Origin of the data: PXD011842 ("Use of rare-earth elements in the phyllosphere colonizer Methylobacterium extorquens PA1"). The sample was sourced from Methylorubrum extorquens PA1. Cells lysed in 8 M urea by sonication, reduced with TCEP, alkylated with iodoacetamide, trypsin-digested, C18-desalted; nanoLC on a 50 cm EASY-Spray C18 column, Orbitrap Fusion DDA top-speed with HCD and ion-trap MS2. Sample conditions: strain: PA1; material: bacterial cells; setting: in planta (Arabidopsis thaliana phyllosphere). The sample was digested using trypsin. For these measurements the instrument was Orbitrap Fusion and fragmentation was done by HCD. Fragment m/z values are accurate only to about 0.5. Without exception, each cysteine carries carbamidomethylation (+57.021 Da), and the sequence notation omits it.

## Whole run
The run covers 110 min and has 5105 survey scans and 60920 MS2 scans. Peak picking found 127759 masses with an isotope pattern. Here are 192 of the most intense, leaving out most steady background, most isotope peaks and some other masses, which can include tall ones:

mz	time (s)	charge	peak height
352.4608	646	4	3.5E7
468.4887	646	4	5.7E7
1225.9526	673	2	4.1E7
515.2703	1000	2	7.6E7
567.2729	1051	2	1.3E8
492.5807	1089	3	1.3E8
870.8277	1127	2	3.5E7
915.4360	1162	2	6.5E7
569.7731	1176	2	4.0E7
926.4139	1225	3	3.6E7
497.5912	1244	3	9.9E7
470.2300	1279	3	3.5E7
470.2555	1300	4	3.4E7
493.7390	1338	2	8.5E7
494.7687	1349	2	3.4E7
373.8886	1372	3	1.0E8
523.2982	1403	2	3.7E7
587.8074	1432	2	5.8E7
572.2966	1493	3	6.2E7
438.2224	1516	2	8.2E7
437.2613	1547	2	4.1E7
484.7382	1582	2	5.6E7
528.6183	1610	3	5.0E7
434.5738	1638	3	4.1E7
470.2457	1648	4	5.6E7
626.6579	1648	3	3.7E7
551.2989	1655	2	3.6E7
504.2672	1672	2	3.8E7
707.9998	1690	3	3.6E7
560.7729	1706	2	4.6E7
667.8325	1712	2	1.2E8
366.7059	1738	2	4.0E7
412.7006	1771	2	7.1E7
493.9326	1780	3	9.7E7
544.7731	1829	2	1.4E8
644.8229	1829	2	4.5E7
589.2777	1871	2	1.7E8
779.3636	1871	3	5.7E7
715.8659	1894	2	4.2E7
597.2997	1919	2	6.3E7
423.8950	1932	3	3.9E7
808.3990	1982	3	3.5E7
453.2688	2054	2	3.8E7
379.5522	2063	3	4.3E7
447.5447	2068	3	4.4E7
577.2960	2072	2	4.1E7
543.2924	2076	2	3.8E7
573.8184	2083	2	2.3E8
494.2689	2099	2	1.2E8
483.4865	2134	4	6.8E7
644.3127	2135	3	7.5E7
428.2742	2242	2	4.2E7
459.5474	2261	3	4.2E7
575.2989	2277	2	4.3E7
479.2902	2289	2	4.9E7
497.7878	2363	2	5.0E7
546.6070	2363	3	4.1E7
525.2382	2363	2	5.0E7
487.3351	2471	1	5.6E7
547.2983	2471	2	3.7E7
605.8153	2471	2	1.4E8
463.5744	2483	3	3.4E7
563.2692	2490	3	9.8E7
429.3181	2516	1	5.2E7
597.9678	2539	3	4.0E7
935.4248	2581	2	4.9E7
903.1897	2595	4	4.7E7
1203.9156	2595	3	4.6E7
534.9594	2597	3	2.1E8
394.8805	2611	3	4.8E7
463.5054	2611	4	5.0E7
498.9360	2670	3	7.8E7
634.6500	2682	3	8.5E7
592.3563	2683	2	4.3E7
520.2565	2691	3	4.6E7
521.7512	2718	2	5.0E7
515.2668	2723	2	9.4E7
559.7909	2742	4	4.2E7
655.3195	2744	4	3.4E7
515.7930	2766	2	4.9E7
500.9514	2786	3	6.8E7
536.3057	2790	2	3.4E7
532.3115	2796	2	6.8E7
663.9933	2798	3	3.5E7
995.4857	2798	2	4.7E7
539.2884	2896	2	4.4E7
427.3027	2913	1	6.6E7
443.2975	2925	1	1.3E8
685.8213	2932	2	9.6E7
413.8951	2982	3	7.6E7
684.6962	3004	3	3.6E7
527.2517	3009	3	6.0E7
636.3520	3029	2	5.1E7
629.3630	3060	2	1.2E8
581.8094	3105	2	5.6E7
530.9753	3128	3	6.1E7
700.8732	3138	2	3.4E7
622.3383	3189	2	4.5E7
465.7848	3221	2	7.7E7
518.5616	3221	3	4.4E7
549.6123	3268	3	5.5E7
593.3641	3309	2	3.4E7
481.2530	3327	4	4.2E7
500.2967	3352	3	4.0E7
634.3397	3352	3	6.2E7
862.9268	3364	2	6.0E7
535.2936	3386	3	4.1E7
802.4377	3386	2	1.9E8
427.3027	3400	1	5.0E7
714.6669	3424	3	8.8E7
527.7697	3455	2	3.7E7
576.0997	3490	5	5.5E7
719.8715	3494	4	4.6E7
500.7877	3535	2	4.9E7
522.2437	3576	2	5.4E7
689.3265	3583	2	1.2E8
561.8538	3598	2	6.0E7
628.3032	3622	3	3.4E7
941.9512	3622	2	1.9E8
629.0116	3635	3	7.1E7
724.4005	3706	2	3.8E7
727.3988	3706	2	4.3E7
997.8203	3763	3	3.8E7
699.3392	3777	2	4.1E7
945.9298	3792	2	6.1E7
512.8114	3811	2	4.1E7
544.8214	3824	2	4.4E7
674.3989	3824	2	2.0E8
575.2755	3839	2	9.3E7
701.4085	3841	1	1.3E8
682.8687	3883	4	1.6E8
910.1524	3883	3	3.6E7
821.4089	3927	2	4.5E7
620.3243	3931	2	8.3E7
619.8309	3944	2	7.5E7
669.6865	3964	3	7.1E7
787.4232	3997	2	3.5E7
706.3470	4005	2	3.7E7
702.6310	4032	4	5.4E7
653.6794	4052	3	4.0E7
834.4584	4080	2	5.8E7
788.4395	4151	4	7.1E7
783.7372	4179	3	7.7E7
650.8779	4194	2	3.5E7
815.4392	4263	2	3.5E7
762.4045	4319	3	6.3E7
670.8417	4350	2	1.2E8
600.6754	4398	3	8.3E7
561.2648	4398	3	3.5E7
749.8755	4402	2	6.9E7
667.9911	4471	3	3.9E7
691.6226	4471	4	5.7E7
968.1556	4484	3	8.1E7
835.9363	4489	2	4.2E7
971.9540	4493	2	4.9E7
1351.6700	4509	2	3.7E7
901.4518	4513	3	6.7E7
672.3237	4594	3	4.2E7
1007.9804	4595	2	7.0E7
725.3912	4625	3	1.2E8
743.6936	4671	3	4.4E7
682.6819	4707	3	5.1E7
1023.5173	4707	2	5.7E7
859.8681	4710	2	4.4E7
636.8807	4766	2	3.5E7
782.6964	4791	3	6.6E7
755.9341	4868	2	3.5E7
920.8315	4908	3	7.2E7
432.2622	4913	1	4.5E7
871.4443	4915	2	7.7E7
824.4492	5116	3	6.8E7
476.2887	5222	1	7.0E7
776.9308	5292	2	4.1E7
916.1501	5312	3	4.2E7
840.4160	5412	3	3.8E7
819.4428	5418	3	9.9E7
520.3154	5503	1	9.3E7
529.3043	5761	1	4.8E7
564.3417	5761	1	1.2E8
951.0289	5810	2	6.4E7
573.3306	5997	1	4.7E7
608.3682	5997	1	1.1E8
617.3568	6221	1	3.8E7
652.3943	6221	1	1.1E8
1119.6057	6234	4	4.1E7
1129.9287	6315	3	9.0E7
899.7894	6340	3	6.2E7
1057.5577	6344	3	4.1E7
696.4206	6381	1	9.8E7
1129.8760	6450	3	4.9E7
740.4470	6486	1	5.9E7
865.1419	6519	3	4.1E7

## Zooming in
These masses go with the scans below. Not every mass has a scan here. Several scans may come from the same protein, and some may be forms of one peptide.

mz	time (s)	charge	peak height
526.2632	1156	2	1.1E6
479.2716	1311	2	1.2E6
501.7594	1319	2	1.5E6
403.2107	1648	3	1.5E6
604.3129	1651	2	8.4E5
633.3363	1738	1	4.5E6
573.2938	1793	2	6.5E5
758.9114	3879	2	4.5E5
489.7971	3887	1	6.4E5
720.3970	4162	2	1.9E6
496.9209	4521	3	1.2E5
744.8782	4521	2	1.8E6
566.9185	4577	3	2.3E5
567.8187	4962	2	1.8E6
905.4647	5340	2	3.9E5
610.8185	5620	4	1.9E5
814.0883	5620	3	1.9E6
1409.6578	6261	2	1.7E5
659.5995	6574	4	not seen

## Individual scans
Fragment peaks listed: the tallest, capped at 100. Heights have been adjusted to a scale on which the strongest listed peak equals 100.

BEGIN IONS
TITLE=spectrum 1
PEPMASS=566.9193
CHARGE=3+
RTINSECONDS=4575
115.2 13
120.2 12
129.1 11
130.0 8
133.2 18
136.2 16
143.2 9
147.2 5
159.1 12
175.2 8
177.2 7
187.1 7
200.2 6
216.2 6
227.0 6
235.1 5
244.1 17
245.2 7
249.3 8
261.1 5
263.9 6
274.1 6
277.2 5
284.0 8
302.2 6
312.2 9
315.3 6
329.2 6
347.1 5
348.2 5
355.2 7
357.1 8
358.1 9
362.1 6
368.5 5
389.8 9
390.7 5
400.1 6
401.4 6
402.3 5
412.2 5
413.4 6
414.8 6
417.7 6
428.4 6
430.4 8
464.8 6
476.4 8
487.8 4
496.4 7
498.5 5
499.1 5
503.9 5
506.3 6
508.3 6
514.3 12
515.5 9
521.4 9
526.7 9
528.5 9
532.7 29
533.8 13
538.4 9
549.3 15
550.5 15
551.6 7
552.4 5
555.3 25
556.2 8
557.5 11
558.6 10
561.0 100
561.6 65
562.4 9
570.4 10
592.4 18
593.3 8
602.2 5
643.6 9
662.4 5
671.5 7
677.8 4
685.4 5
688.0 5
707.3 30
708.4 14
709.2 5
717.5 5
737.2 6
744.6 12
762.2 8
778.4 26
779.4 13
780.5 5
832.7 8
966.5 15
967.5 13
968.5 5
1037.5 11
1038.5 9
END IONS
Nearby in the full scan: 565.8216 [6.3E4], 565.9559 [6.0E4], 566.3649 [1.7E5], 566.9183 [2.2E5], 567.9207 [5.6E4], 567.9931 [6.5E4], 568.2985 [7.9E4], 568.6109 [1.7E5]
Interpretation: no confident match

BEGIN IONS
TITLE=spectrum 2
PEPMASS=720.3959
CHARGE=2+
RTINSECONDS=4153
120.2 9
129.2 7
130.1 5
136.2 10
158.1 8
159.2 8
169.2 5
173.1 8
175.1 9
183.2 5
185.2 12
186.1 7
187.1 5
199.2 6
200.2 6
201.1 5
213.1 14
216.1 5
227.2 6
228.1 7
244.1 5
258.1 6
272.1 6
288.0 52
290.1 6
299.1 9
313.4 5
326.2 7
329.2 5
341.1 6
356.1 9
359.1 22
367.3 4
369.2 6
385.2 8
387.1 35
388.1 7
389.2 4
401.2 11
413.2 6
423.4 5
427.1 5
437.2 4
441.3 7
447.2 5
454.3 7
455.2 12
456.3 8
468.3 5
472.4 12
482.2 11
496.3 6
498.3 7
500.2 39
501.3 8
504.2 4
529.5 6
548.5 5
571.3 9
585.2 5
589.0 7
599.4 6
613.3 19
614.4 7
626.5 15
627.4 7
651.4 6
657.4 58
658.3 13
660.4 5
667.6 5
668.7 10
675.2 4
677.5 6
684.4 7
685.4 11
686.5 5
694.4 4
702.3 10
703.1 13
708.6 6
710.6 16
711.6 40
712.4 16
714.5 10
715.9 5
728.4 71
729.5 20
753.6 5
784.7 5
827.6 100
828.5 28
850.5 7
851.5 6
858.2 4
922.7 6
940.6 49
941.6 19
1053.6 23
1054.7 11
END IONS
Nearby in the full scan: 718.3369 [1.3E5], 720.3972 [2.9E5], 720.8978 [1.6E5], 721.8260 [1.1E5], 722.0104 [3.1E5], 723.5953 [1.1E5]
Interpretation: DGDVLIVAPNASIR
Certainty: almost certain
From: DNA-binding protein (BK022_08630, A0A1S1P7D0, Methylorubrum extorquens)
Ions assigned:
m/z 175.1: y1
m/z 657.4: y6
m/z 728.4: y7
m/z 827.6: y8
m/z 940.6: y9
m/z 1053.6: y10
m/z 173.1: b2
m/z 288.0: b3
m/z 387.1: b4
m/z 500.2: b5
m/z 613.3: b6
m/z 158.1: y1-NH3
m/z 369.2: b4-H2O
m/z 482.2: b5-H2O
m/z 694.4: b7-H2O
m/z 359.1: a4
m/z 684.4: a7
m/z 711.6: precursor-H2O^2
m/z 388.1: b4 isotope
m/z 501.3: b5 isotope
m/z 614.4: b6 isotope
m/z 658.3: y6 isotope
m/z 729.5: y7 isotope
m/z 828.5: y8 isotope
m/z 941.6: y9 isotope
m/z 1054.7: y10 isotope

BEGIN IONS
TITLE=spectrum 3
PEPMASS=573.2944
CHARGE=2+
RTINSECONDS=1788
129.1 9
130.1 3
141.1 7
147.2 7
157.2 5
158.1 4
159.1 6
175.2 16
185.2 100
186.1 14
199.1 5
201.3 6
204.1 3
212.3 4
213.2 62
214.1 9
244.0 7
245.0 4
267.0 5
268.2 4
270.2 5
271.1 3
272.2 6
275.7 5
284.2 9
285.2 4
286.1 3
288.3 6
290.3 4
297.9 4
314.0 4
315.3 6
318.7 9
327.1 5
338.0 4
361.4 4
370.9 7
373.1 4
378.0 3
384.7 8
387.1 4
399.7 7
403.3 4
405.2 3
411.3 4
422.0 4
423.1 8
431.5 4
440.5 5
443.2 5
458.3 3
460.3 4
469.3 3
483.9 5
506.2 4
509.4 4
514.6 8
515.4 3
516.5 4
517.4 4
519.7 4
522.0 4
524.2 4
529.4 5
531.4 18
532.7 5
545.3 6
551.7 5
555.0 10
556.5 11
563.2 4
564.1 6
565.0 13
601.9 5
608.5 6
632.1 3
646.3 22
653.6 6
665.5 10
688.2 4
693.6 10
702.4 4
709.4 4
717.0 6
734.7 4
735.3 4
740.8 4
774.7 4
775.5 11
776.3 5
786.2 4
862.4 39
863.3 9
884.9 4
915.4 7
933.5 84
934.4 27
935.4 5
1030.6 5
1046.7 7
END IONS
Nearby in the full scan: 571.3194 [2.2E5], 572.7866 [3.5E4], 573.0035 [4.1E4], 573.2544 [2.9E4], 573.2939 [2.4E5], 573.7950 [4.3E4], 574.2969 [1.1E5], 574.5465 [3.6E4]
Interpretation: VLASEDQIDR
Certainty: almost certain
From: Uncharacterized protein (BK022_17705, A0A1S1P3K1, Methylorubrum extorquens)
Ions assigned:
m/z 175.2: y1
m/z 290.3: y2
m/z 403.3: y3
m/z 531.4: y4
m/z 646.3: y5
m/z 775.5: y6
m/z 862.4: y7
m/z 933.5: y8
m/z 213.2: b2
m/z 284.2: b3
m/z 272.2: y2-H2O
m/z 185.2: a2
m/z 863.3: y7 isotope
m/z 934.4: y8 isotope

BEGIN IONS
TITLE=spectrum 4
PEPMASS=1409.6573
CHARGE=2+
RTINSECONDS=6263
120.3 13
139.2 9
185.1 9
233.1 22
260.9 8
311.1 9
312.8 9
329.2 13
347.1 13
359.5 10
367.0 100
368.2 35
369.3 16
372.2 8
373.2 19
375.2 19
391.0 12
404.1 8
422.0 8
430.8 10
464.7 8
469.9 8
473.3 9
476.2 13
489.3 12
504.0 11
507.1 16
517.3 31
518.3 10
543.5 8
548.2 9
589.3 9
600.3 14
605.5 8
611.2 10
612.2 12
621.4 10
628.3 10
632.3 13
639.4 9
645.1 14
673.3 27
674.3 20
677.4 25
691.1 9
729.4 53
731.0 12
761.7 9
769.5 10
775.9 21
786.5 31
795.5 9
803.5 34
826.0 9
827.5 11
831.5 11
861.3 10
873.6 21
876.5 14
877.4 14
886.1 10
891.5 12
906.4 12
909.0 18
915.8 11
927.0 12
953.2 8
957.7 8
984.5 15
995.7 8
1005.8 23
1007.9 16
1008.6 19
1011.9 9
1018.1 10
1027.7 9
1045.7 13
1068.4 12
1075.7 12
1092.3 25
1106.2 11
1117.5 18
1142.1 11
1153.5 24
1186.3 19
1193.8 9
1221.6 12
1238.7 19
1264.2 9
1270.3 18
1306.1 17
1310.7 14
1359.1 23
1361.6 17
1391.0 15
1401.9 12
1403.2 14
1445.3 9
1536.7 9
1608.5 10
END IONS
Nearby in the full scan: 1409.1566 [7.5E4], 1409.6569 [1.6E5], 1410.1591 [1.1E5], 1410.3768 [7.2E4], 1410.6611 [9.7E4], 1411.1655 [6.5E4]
Interpretation: LFNEEGIPTGGPGWDEIEFPDLGGDR with an M+1 precursor
Certainty: highly likely
From: DNA-binding protein (BK022_08630, A0A1S1P7D0, Methylorubrum extorquens)
Ions assigned:
m/z 404.1: y4
m/z 517.3: y5
m/z 632.3: y6
m/z 729.4: y7
m/z 876.5: y8
m/z 909.0: y17^2
m/z 375.2: b3
m/z 329.2: y3-H2O
m/z 673.3: b6-NH3
m/z 786.5: b7-NH3
m/z 984.5: b9-NH3
m/z 233.1: a2
m/z 803.5: b7 or y14^2
m/z 518.3: y5 isotope

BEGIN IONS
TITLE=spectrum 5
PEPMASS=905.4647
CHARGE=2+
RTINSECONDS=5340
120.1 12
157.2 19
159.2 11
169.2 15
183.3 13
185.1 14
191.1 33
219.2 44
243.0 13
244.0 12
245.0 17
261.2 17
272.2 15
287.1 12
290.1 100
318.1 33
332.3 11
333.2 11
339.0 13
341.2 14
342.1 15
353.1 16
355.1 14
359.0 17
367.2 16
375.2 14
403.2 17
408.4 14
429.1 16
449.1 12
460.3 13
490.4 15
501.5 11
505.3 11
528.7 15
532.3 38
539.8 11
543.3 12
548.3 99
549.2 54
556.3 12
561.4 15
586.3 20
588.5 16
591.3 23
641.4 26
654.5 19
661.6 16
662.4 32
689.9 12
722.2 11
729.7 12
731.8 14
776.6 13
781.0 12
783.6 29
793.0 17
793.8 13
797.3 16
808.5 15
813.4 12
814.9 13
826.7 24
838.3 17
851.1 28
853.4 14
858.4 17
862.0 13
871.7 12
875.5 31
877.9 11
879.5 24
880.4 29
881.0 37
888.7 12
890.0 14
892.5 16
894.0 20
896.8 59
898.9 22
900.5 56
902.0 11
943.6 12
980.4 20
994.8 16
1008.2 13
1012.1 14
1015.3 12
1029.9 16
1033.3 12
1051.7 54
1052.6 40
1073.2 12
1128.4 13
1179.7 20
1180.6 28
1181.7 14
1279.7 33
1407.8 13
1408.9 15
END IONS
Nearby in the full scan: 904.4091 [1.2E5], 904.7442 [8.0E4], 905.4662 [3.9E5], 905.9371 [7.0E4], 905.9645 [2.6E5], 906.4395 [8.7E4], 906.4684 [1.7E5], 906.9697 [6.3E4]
Interpretation: AFALEVQGDSMLPLYR
Certainty: almost certain
From: DNA-binding protein (BK022_08630, A0A1S1P7D0, Methylorubrum extorquens)
Ions assigned:
m/z 548.3: y4
m/z 879.5: y7
m/z 1051.7: y9
m/z 1179.7: y10
m/z 1407.8: y12
m/z 219.2: b2
m/z 290.1: b3
m/z 403.2: b4
m/z 532.3: b5
m/z 157.2: y1-H2O
m/z 272.2: b3-H2O
m/z 191.1: a2
m/z 375.2: a4
m/z 896.8: precursor-H2O^2
m/z 120.1: F immonium
m/z 1052.6: y9 isotope

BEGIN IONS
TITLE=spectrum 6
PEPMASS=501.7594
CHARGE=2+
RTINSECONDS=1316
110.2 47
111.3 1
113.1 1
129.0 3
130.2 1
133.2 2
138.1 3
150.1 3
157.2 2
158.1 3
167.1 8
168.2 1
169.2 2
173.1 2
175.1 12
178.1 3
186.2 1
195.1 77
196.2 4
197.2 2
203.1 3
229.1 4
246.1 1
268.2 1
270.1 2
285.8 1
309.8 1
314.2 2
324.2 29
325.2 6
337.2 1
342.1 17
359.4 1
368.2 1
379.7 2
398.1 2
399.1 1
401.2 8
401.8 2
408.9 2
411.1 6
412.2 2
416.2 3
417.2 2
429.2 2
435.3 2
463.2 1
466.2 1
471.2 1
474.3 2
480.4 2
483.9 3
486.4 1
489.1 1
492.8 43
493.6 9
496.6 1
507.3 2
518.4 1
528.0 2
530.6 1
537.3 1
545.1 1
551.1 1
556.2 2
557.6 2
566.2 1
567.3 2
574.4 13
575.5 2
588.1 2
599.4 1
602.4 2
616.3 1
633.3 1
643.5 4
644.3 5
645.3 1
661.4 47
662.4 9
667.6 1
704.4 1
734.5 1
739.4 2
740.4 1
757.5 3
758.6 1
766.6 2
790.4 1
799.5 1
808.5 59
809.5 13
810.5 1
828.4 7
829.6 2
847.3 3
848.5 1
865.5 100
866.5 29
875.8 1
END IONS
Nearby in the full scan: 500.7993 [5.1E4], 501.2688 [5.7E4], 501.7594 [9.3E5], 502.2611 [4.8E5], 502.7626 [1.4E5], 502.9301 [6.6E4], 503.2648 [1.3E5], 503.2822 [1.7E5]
Interpretation: HGFSASGLAR
Certainty: almost certain
From: DNA-binding protein (BK022_08630, A0A1S1P7D0, Methylorubrum extorquens)
Ions assigned:
m/z 175.1: y1
m/z 416.2: y4
m/z 574.4: y6
m/z 661.4: y7
m/z 808.5: y8
m/z 865.5: y9
m/z 195.1: b2
m/z 342.1: b3
m/z 429.2: b4
m/z 644.3: b7
m/z 757.5: b8
m/z 828.4: b9
m/z 158.1: y1-NH3
m/z 229.1: y2-NH3
m/z 178.1: b2-NH3
m/z 324.2: b3-H2O
m/z 739.4: b8-H2O
m/z 167.1: a2
m/z 314.2: a3
m/z 401.2: a4
m/z 492.8: precursor-H2O^2
m/z 575.5: y6 isotope
m/z 645.3: b7 isotope
m/z 662.4: y7 isotope
m/z 740.4: b8-H2O isotope
m/z 758.6: b8 isotope
m/z 809.5: y8 isotope
m/z 829.6: b9 isotope
m/z 866.5: y9 isotope

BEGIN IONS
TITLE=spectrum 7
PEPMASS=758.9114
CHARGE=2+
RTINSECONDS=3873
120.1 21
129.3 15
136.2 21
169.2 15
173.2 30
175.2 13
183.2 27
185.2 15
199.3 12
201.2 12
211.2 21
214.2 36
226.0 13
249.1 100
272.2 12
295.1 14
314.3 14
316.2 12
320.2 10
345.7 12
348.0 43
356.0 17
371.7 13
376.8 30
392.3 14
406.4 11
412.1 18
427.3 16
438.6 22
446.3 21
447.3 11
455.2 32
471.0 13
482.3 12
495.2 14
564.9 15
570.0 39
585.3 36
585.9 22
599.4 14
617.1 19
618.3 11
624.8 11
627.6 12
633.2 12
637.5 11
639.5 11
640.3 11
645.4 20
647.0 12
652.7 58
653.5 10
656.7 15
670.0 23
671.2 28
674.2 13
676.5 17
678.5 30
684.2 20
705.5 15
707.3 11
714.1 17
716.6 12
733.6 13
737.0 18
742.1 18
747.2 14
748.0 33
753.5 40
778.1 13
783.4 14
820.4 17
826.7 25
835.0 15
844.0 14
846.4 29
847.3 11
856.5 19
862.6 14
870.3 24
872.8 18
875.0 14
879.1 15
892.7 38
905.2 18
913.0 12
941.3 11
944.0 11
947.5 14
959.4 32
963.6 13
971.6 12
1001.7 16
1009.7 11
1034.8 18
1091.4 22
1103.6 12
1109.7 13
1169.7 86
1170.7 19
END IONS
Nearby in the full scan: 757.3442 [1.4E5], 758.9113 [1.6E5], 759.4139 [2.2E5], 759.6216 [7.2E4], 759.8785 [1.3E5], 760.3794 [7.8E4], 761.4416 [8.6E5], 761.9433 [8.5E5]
Interpretation: TM[Oxidation]VPLIGLTQAGSGR
Certainty: almost certain
From: DNA-binding protein (BK022_08630, A0A1S1P7D0, Methylorubrum extorquens)
Ions assigned:
m/z 846.4: y9
m/z 959.4: y10
m/z 1169.7: y12
m/z 585.3: y12^2
m/z 249.1: b2
m/z 348.0: b3
m/z 671.2: b6
m/z 214.2: y2-H2O
m/z 320.2: a3
m/z 847.3: y9 isotope
m/z 1170.7: y12 isotope

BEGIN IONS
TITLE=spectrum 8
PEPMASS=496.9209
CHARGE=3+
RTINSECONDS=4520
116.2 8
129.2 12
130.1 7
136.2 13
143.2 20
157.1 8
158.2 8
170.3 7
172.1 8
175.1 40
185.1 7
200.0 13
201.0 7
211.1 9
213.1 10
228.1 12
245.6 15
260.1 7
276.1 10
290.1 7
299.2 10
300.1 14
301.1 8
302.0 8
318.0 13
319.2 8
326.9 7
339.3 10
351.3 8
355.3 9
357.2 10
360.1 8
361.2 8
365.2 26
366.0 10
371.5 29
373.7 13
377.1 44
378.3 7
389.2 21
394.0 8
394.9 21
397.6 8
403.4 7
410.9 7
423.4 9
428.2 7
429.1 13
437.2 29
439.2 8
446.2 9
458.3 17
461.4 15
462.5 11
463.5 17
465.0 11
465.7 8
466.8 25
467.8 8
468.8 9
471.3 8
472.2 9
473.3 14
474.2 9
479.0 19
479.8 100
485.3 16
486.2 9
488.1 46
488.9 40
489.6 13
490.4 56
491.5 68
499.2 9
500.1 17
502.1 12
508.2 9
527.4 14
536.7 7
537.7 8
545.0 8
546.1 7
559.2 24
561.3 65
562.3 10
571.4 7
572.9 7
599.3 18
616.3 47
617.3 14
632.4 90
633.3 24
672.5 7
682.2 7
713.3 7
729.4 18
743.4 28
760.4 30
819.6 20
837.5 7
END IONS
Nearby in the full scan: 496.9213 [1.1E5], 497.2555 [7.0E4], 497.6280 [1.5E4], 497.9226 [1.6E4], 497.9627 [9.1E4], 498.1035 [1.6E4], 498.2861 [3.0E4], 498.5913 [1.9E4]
Interpretation: VQAMDALQAALSDR
Certainty: almost certain
From: Uncharacterized protein (BK022_21055, A0A1S1P1L5, Methylorubrum extorquens)
Ions assigned:
m/z 175.1: y1
m/z 290.1: y2
m/z 377.1: y3
m/z 490.4: y4
m/z 561.3: y5
m/z 632.4: y6
m/z 760.4: y7
m/z 437.2: y8^2
m/z 228.1: b2
m/z 299.2: b3
m/z 616.3: b6
m/z 729.4: b7
m/z 365.2: b7^2
m/z 465.0: b9^2
m/z 157.1: y1-H2O
m/z 158.2: y1-NH3
m/z 360.1: y3-NH3
m/z 472.2: y4-H2O
m/z 211.1: b2-NH3
m/z 599.3: b6-NH3
m/z 378.3: y3 isotope
m/z 562.3: y5 isotope
m/z 617.3: b6 isotope
m/z 633.3: y6 isotope

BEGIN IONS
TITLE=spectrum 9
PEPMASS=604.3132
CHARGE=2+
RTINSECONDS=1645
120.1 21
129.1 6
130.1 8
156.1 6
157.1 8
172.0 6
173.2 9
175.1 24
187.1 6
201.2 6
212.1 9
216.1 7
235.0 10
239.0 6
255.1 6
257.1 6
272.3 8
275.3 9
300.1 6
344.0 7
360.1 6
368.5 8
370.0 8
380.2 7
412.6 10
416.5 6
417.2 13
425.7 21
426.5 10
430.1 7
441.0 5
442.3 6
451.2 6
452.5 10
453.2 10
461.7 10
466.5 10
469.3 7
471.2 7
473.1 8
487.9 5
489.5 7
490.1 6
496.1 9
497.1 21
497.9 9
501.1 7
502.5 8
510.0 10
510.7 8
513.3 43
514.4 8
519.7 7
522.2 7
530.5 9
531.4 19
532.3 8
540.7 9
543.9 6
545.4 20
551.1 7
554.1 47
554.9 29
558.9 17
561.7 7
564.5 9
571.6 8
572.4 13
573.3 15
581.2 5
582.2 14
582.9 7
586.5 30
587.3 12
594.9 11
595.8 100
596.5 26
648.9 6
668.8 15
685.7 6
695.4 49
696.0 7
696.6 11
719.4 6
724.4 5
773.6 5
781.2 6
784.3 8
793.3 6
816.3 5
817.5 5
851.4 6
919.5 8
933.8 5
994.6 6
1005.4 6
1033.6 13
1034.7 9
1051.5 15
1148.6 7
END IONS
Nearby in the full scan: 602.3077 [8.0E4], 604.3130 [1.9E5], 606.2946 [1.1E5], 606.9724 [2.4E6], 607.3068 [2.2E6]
Interpretation: RAGLDATSFNR
Certainty: almost certain
From: DNA-binding protein (BK022_08630, A0A1S1P7D0, Methylorubrum extorquens)
Ions assigned:
m/z 175.1: y1
m/z 695.4: y6
m/z 1051.5: y10
m/z 513.3: b5
m/z 919.5: b9
m/z 1033.6: b10
m/z 129.1: a1
m/z 595.8: precursor-H2O^2
m/z 120.1: F immonium
m/z 514.4: b5 isotope
m/z 1034.7: b10 isotope

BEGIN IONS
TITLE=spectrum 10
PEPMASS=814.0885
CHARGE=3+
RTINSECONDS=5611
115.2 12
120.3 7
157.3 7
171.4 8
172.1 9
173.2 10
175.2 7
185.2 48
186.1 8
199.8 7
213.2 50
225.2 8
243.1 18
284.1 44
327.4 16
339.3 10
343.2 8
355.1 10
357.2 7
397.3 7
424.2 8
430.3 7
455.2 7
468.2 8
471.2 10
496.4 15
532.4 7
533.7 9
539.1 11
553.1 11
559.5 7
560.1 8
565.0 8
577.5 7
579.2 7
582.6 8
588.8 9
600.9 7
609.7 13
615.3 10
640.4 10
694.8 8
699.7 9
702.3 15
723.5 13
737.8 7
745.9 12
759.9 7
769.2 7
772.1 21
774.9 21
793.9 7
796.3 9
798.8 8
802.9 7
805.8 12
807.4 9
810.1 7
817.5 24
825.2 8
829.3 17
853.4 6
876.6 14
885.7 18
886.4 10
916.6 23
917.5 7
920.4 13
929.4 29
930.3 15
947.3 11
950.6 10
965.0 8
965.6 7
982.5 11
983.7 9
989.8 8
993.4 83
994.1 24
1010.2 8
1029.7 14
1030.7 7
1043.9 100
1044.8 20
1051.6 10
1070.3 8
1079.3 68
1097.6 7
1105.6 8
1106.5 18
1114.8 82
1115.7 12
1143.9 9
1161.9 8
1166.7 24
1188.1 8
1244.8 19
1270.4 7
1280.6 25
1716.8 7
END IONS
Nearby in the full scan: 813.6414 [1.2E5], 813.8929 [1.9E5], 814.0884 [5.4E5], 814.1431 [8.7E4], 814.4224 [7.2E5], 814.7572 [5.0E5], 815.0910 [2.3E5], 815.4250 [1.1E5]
Interpretation: VLAATGASLDDFLHLVDSGQGPTR
Certainty: almost certain
From: DNA-binding protein (BK022_08630, A0A1S1P7D0, Methylorubrum extorquens)
Ions assigned:
m/z 175.2: y1
m/z 430.3: y4
m/z 615.3: y6
m/z 702.3: y7
m/z 817.5: y8
m/z 916.6: y9
m/z 1029.7: y10
m/z 1166.7: y11
m/z 640.4: y12^2
m/z 829.3: y15^2
m/z 553.1: y15^3
m/z 885.7: y16^2
m/z 929.4: y17^2
m/z 965.0: y18^2
m/z 993.4: y19^2
m/z 1043.9: y20^2
m/z 1079.3: y21^2
m/z 1114.8: y22^2
m/z 213.2: b2
m/z 284.1: b3
m/z 876.6: y16-H2O^2
m/z 1070.3: y21-H2O^2
m/z 1105.6: y22-H2O^2
m/z 185.2: a2
m/z 355.1: b4 or y3-H2O
m/z 120.3: F immonium
m/z 917.5: y9 isotope
m/z 1030.7: y10 isotope

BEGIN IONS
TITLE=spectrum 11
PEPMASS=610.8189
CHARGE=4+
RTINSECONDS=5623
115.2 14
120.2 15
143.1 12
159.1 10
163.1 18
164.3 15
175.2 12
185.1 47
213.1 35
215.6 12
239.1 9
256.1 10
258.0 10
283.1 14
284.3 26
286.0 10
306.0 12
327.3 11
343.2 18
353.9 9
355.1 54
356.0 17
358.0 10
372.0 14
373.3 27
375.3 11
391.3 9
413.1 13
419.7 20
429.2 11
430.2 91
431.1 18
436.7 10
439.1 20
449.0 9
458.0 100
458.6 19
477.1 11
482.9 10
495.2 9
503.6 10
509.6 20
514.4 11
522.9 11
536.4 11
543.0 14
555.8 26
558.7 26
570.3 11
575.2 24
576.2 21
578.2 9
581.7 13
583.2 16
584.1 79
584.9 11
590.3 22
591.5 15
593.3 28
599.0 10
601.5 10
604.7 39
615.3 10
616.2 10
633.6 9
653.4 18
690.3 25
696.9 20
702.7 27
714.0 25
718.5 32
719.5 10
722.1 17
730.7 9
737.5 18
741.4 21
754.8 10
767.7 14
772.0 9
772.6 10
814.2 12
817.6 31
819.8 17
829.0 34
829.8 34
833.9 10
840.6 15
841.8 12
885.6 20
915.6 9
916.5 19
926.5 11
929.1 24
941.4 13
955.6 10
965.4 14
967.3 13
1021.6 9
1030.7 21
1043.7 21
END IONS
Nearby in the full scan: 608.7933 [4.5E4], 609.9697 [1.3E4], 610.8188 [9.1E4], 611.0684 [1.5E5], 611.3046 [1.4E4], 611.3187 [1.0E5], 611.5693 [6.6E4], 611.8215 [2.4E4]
Same neutral mass as scan 10, in a different charge state and at about the same time. The peaks in common include scan 10's y4, y6, y8, y9, y15^2, y16^2, y17^2 and y20^2.
Interpretation: VLAATGASLDDFLHLVDSGQGPTR
Certainty: almost certain
From: DNA-binding protein (BK022_08630, A0A1S1P7D0, Methylorubrum extorquens)
Ions assigned:
m/z 175.2: y1
m/z 373.3: y3
m/z 430.2: y4
m/z 615.3: y6
m/z 817.6: y8
m/z 916.5: y9
m/z 829.0: y15^2
m/z 885.6: y16^2
m/z 929.1: y17^2
m/z 1043.7: y20^2
m/z 213.1: b2
m/z 284.3: b3
m/z 581.7: b12^2
m/z 653.4: b8-H2O
m/z 185.1: a2
m/z 584.1: y11^2 or b7
m/z 120.2: F immonium
m/z 431.1: y4 isotope

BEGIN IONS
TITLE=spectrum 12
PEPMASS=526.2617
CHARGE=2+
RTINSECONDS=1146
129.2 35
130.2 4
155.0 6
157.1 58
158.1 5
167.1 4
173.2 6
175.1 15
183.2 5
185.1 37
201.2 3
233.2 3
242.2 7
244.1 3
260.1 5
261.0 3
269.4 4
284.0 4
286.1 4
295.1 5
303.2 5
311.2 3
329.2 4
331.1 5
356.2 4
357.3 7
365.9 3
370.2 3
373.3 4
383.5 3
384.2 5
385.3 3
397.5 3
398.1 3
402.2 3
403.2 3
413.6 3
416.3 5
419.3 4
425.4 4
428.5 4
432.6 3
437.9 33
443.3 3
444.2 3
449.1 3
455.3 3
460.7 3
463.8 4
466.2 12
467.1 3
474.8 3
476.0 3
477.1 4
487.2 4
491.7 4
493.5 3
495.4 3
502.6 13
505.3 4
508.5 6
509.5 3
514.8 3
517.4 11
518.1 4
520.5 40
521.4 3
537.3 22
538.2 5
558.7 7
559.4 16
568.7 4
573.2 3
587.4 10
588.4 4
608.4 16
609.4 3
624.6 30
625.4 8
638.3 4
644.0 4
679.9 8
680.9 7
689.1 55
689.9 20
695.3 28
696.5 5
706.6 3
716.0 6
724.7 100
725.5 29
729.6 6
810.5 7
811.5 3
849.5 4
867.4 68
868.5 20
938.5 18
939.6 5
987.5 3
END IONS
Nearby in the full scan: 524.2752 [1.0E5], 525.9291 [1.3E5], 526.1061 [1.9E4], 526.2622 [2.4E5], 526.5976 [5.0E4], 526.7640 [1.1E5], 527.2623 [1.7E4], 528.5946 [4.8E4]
Interpretation: AGLDATSFNR
Certainty: less likely
From: DNA-binding protein (BK022_08630, A0A1S1P7D0, Methylorubrum extorquens), if the peptide is right
Ions assigned:
m/z 175.1: y1
m/z 624.6: y5
m/z 695.3: y6
m/z 810.5: y7
m/z 129.2: b2
m/z 242.2: b3
m/z 357.3: b4
m/z 157.1: y1-H2O
m/z 329.2: a4
m/z 517.4: precursor-H2O^2
m/z 625.4: y5 isotope
m/z 696.5: y6 isotope
m/z 811.5: y7 isotope

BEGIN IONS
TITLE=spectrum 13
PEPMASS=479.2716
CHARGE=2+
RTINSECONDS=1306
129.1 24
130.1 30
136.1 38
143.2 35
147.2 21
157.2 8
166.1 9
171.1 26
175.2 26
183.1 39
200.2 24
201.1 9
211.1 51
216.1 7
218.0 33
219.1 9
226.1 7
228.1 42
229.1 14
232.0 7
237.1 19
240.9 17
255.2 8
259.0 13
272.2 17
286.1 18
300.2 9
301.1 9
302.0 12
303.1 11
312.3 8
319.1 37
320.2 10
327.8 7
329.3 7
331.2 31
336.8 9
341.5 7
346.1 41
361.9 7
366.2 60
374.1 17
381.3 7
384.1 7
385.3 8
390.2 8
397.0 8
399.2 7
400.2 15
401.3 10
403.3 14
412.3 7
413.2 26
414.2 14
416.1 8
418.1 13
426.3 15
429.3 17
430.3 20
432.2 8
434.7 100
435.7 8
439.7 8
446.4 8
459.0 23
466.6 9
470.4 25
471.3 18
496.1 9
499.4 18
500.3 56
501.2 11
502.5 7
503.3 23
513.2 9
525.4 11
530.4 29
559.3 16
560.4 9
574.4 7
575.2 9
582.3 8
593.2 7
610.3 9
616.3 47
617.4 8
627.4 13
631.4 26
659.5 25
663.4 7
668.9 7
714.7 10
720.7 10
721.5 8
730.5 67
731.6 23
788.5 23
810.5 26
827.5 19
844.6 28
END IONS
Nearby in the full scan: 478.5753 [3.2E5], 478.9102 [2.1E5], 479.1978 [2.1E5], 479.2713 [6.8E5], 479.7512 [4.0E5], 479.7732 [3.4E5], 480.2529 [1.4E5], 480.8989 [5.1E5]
Interpretation: LNNGEVLAK
Certainty: almost certain
From: DNA-binding protein (BK022_08630, A0A1S1P7D0, Methylorubrum extorquens)
Ions assigned:
m/z 147.2: y1
m/z 218.0: y2
m/z 331.2: y3
m/z 430.3: y4
m/z 559.3: y5
m/z 616.3: y6
m/z 730.5: y7
m/z 228.1: b2
m/z 399.2: b4
m/z 627.4: b6
m/z 129.1: y1-H2O
m/z 412.3: y4-H2O
m/z 211.1: b2-NH3
m/z 381.3: b4-H2O
m/z 610.3: b6-NH3
m/z 200.2: a2 or y2-H2O
m/z 470.4: precursor-H2O^2
m/z 617.4: y6 isotope
m/z 731.6: y7 isotope

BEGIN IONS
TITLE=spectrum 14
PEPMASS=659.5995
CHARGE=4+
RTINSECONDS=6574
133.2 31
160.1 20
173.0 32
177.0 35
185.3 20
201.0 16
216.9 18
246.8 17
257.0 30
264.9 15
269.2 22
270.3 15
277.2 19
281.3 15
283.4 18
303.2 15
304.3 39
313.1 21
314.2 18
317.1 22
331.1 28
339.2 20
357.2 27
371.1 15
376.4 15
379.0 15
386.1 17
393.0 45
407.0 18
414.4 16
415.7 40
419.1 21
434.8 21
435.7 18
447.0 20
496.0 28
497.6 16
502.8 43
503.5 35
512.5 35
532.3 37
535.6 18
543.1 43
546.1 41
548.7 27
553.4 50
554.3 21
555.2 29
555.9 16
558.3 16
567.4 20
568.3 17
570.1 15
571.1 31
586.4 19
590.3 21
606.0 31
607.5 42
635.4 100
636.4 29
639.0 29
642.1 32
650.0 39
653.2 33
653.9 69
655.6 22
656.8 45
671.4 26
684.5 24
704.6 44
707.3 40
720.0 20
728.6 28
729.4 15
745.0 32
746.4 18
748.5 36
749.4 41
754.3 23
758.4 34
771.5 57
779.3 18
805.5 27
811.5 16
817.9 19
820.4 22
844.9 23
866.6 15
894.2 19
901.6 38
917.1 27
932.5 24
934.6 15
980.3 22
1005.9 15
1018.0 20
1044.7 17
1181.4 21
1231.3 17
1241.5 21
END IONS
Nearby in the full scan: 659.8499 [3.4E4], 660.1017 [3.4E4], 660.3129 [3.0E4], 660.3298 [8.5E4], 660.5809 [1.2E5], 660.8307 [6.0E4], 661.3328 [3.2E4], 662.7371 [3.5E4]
Interpretation: IRPDAMSPLQQAFYVAVLSMIER
Certainty: almost certain
From: Uncharacterized protein (BK022_21055, A0A1S1P1L5, Methylorubrum extorquens)
Ions assigned:
m/z 304.3: y2
m/z 635.4: y5
m/z 748.5: y6
m/z 553.4: b5
m/z 277.2: b5^2
m/z 684.5: b6
m/z 771.5: b7
m/z 434.8: b8^2
m/z 728.6: b13^2
m/z 1044.7: b19^2
m/z 1231.3: b22^2
m/z 554.3: b5 isotope
m/z 636.4: y5 isotope

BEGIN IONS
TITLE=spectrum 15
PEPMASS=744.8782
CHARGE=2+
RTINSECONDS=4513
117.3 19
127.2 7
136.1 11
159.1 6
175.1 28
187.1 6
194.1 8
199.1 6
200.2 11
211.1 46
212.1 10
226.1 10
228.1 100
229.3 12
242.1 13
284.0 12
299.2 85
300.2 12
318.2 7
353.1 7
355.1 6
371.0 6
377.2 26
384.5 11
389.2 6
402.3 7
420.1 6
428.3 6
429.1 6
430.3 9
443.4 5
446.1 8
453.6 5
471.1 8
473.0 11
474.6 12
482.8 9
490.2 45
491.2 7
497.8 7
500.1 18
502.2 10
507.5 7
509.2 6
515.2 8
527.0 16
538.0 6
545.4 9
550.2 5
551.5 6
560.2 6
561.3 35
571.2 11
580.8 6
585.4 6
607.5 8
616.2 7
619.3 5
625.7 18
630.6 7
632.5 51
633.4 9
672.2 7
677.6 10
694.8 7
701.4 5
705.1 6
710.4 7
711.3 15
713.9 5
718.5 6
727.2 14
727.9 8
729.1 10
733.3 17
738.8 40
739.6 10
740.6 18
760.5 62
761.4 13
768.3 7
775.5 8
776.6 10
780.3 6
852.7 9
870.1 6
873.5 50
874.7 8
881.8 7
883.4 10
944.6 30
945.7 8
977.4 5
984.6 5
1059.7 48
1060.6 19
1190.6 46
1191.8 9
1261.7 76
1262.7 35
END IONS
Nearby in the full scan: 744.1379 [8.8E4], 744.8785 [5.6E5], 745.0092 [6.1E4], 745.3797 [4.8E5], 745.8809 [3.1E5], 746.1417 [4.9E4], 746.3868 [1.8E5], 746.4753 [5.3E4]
Same neutral mass as scan 8, at another charge and at about the same time. Recurring here: scan 8's b2, b3, y1, y3, y4, y5, y6 and y7.
Interpretation: VQAMDALQAALSDR
Certainty: almost certain
From: Uncharacterized protein (BK022_21055, A0A1S1P1L5, Methylorubrum extorquens)
Ions assigned:
m/z 175.1: y1
m/z 377.2: y3
m/z 490.2: y4
m/z 561.3: y5
m/z 632.5: y6
m/z 760.5: y7
m/z 873.5: y8
m/z 944.6: y9
m/z 473.0: y9^2
m/z 1059.7: y10
m/z 1190.6: y11
m/z 1261.7: y12
m/z 228.1: b2
m/z 299.2: b3
m/z 430.3: b4
m/z 545.4: b5
m/z 211.1: b2-NH3
m/z 200.2: a2
m/z 402.3: a4
m/z 701.4: a7
m/z 491.2: y4 isotope
m/z 633.4: y6 isotope
m/z 761.4: y7 isotope
m/z 874.7: y8 isotope
m/z 945.7: y9 isotope
m/z 1060.6: y10 isotope
m/z 1191.8: y11 isotope
m/z 1262.7: y12 isotope

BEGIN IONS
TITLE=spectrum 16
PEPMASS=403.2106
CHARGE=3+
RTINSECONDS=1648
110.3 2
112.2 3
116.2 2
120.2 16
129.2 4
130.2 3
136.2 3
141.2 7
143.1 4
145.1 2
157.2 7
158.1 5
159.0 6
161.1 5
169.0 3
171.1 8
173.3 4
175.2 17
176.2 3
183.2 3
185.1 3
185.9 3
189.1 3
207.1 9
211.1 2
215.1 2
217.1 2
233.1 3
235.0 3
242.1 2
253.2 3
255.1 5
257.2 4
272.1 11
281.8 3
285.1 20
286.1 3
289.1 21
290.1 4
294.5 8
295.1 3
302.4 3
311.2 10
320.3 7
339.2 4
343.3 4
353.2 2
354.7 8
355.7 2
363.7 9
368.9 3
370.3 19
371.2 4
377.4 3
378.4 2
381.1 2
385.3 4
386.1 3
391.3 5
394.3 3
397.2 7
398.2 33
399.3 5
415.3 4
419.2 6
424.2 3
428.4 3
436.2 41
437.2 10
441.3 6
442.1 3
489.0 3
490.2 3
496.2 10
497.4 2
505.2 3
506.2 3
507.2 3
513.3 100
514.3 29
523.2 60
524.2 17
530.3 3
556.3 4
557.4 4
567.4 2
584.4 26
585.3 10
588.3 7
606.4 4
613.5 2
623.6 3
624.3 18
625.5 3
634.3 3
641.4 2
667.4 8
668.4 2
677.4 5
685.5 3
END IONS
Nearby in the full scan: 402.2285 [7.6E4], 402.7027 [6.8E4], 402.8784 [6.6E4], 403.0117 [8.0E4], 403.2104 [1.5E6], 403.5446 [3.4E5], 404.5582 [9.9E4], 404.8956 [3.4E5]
Interpretation: RAGLDATSFNR
Certainty: almost certain
From: DNA-binding protein (BK022_08630, A0A1S1P7D0, Methylorubrum extorquens)
Ions assigned:
m/z 175.2: y1
m/z 289.1: y2
m/z 436.2: y3
m/z 523.2: y4
m/z 624.3: y5
m/z 285.1: b3
m/z 398.2: b4
m/z 513.3: b5
m/z 584.4: b6
m/z 272.1: y2-NH3
m/z 496.2: b5-NH3
m/z 370.3: a4
m/z 120.2: F immonium
m/z 399.3: b4 isotope
m/z 437.2: y3 isotope
m/z 497.4: b5-NH3 isotope
m/z 514.3: b5 isotope
m/z 524.2: y4 isotope
m/z 585.3: b6 isotope
m/z 625.5: y5 isotope

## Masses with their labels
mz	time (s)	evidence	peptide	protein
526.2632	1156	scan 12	AGLDATSFNR (only a guess)	DNA-binding protein (A0A1S1P7D0), if the peptide is right
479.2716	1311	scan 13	LNNGEVLAK	DNA-binding protein (A0A1S1P7D0)
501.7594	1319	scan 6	HGFSASGLAR	DNA-binding protein (A0A1S1P7D0)
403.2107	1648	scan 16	RAGLDATSFNR	DNA-binding protein (A0A1S1P7D0)
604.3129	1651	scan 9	RAGLDATSFNR	DNA-binding protein (A0A1S1P7D0)
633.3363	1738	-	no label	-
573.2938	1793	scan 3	VLASEDQIDR	Uncharacterized protein (A0A1S1P3K1)
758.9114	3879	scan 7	TM[Oxidation]VPLIGLTQAGSGR	DNA-binding protein (A0A1S1P7D0)
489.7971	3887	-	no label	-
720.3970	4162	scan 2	DGDVLIVAPNASIR	DNA-binding protein (A0A1S1P7D0)
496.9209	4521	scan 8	VQAMDALQAALSDR	Uncharacterized protein (A0A1S1P1L5)
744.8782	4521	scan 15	VQAMDALQAALSDR	Uncharacterized protein (A0A1S1P1L5)
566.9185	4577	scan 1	no label	-
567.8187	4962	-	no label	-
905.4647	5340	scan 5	AFALEVQGDSMLPLYR	DNA-binding protein (A0A1S1P7D0)
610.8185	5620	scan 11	VLAATGASLDDFLHLVDSGQGPTR	DNA-binding protein (A0A1S1P7D0)
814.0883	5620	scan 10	VLAATGASLDDFLHLVDSGQGPTR	DNA-binding protein (A0A1S1P7D0)
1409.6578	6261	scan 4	LFNEEGIPTGGPGWDEIEFPDLGGDR with an M+1 precursor	DNA-binding protein (A0A1S1P7D0)
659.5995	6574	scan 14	IRPDAMSPLQQAFYVAVLSMIER	Uncharacterized protein (A0A1S1P1L5)

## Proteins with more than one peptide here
- Scans 2, 4, 5, 6, 7, 9, 10, 11, 13 and 16: 8 peptides of DNA-binding protein (BK022_08630, A0A1S1P7D0, Methylorubrum extorquens). These scans cover residues 18-38, 59-153 and 162-170 of its 210 residues. Scan 12 may belong here too.
- Scans 8, 14 and 15: 2 peptides of Uncharacterized protein (BK022_21055, A0A1S1P1L5, Methylorubrum extorquens). These scans cover residues 44-80 of its 93 residues.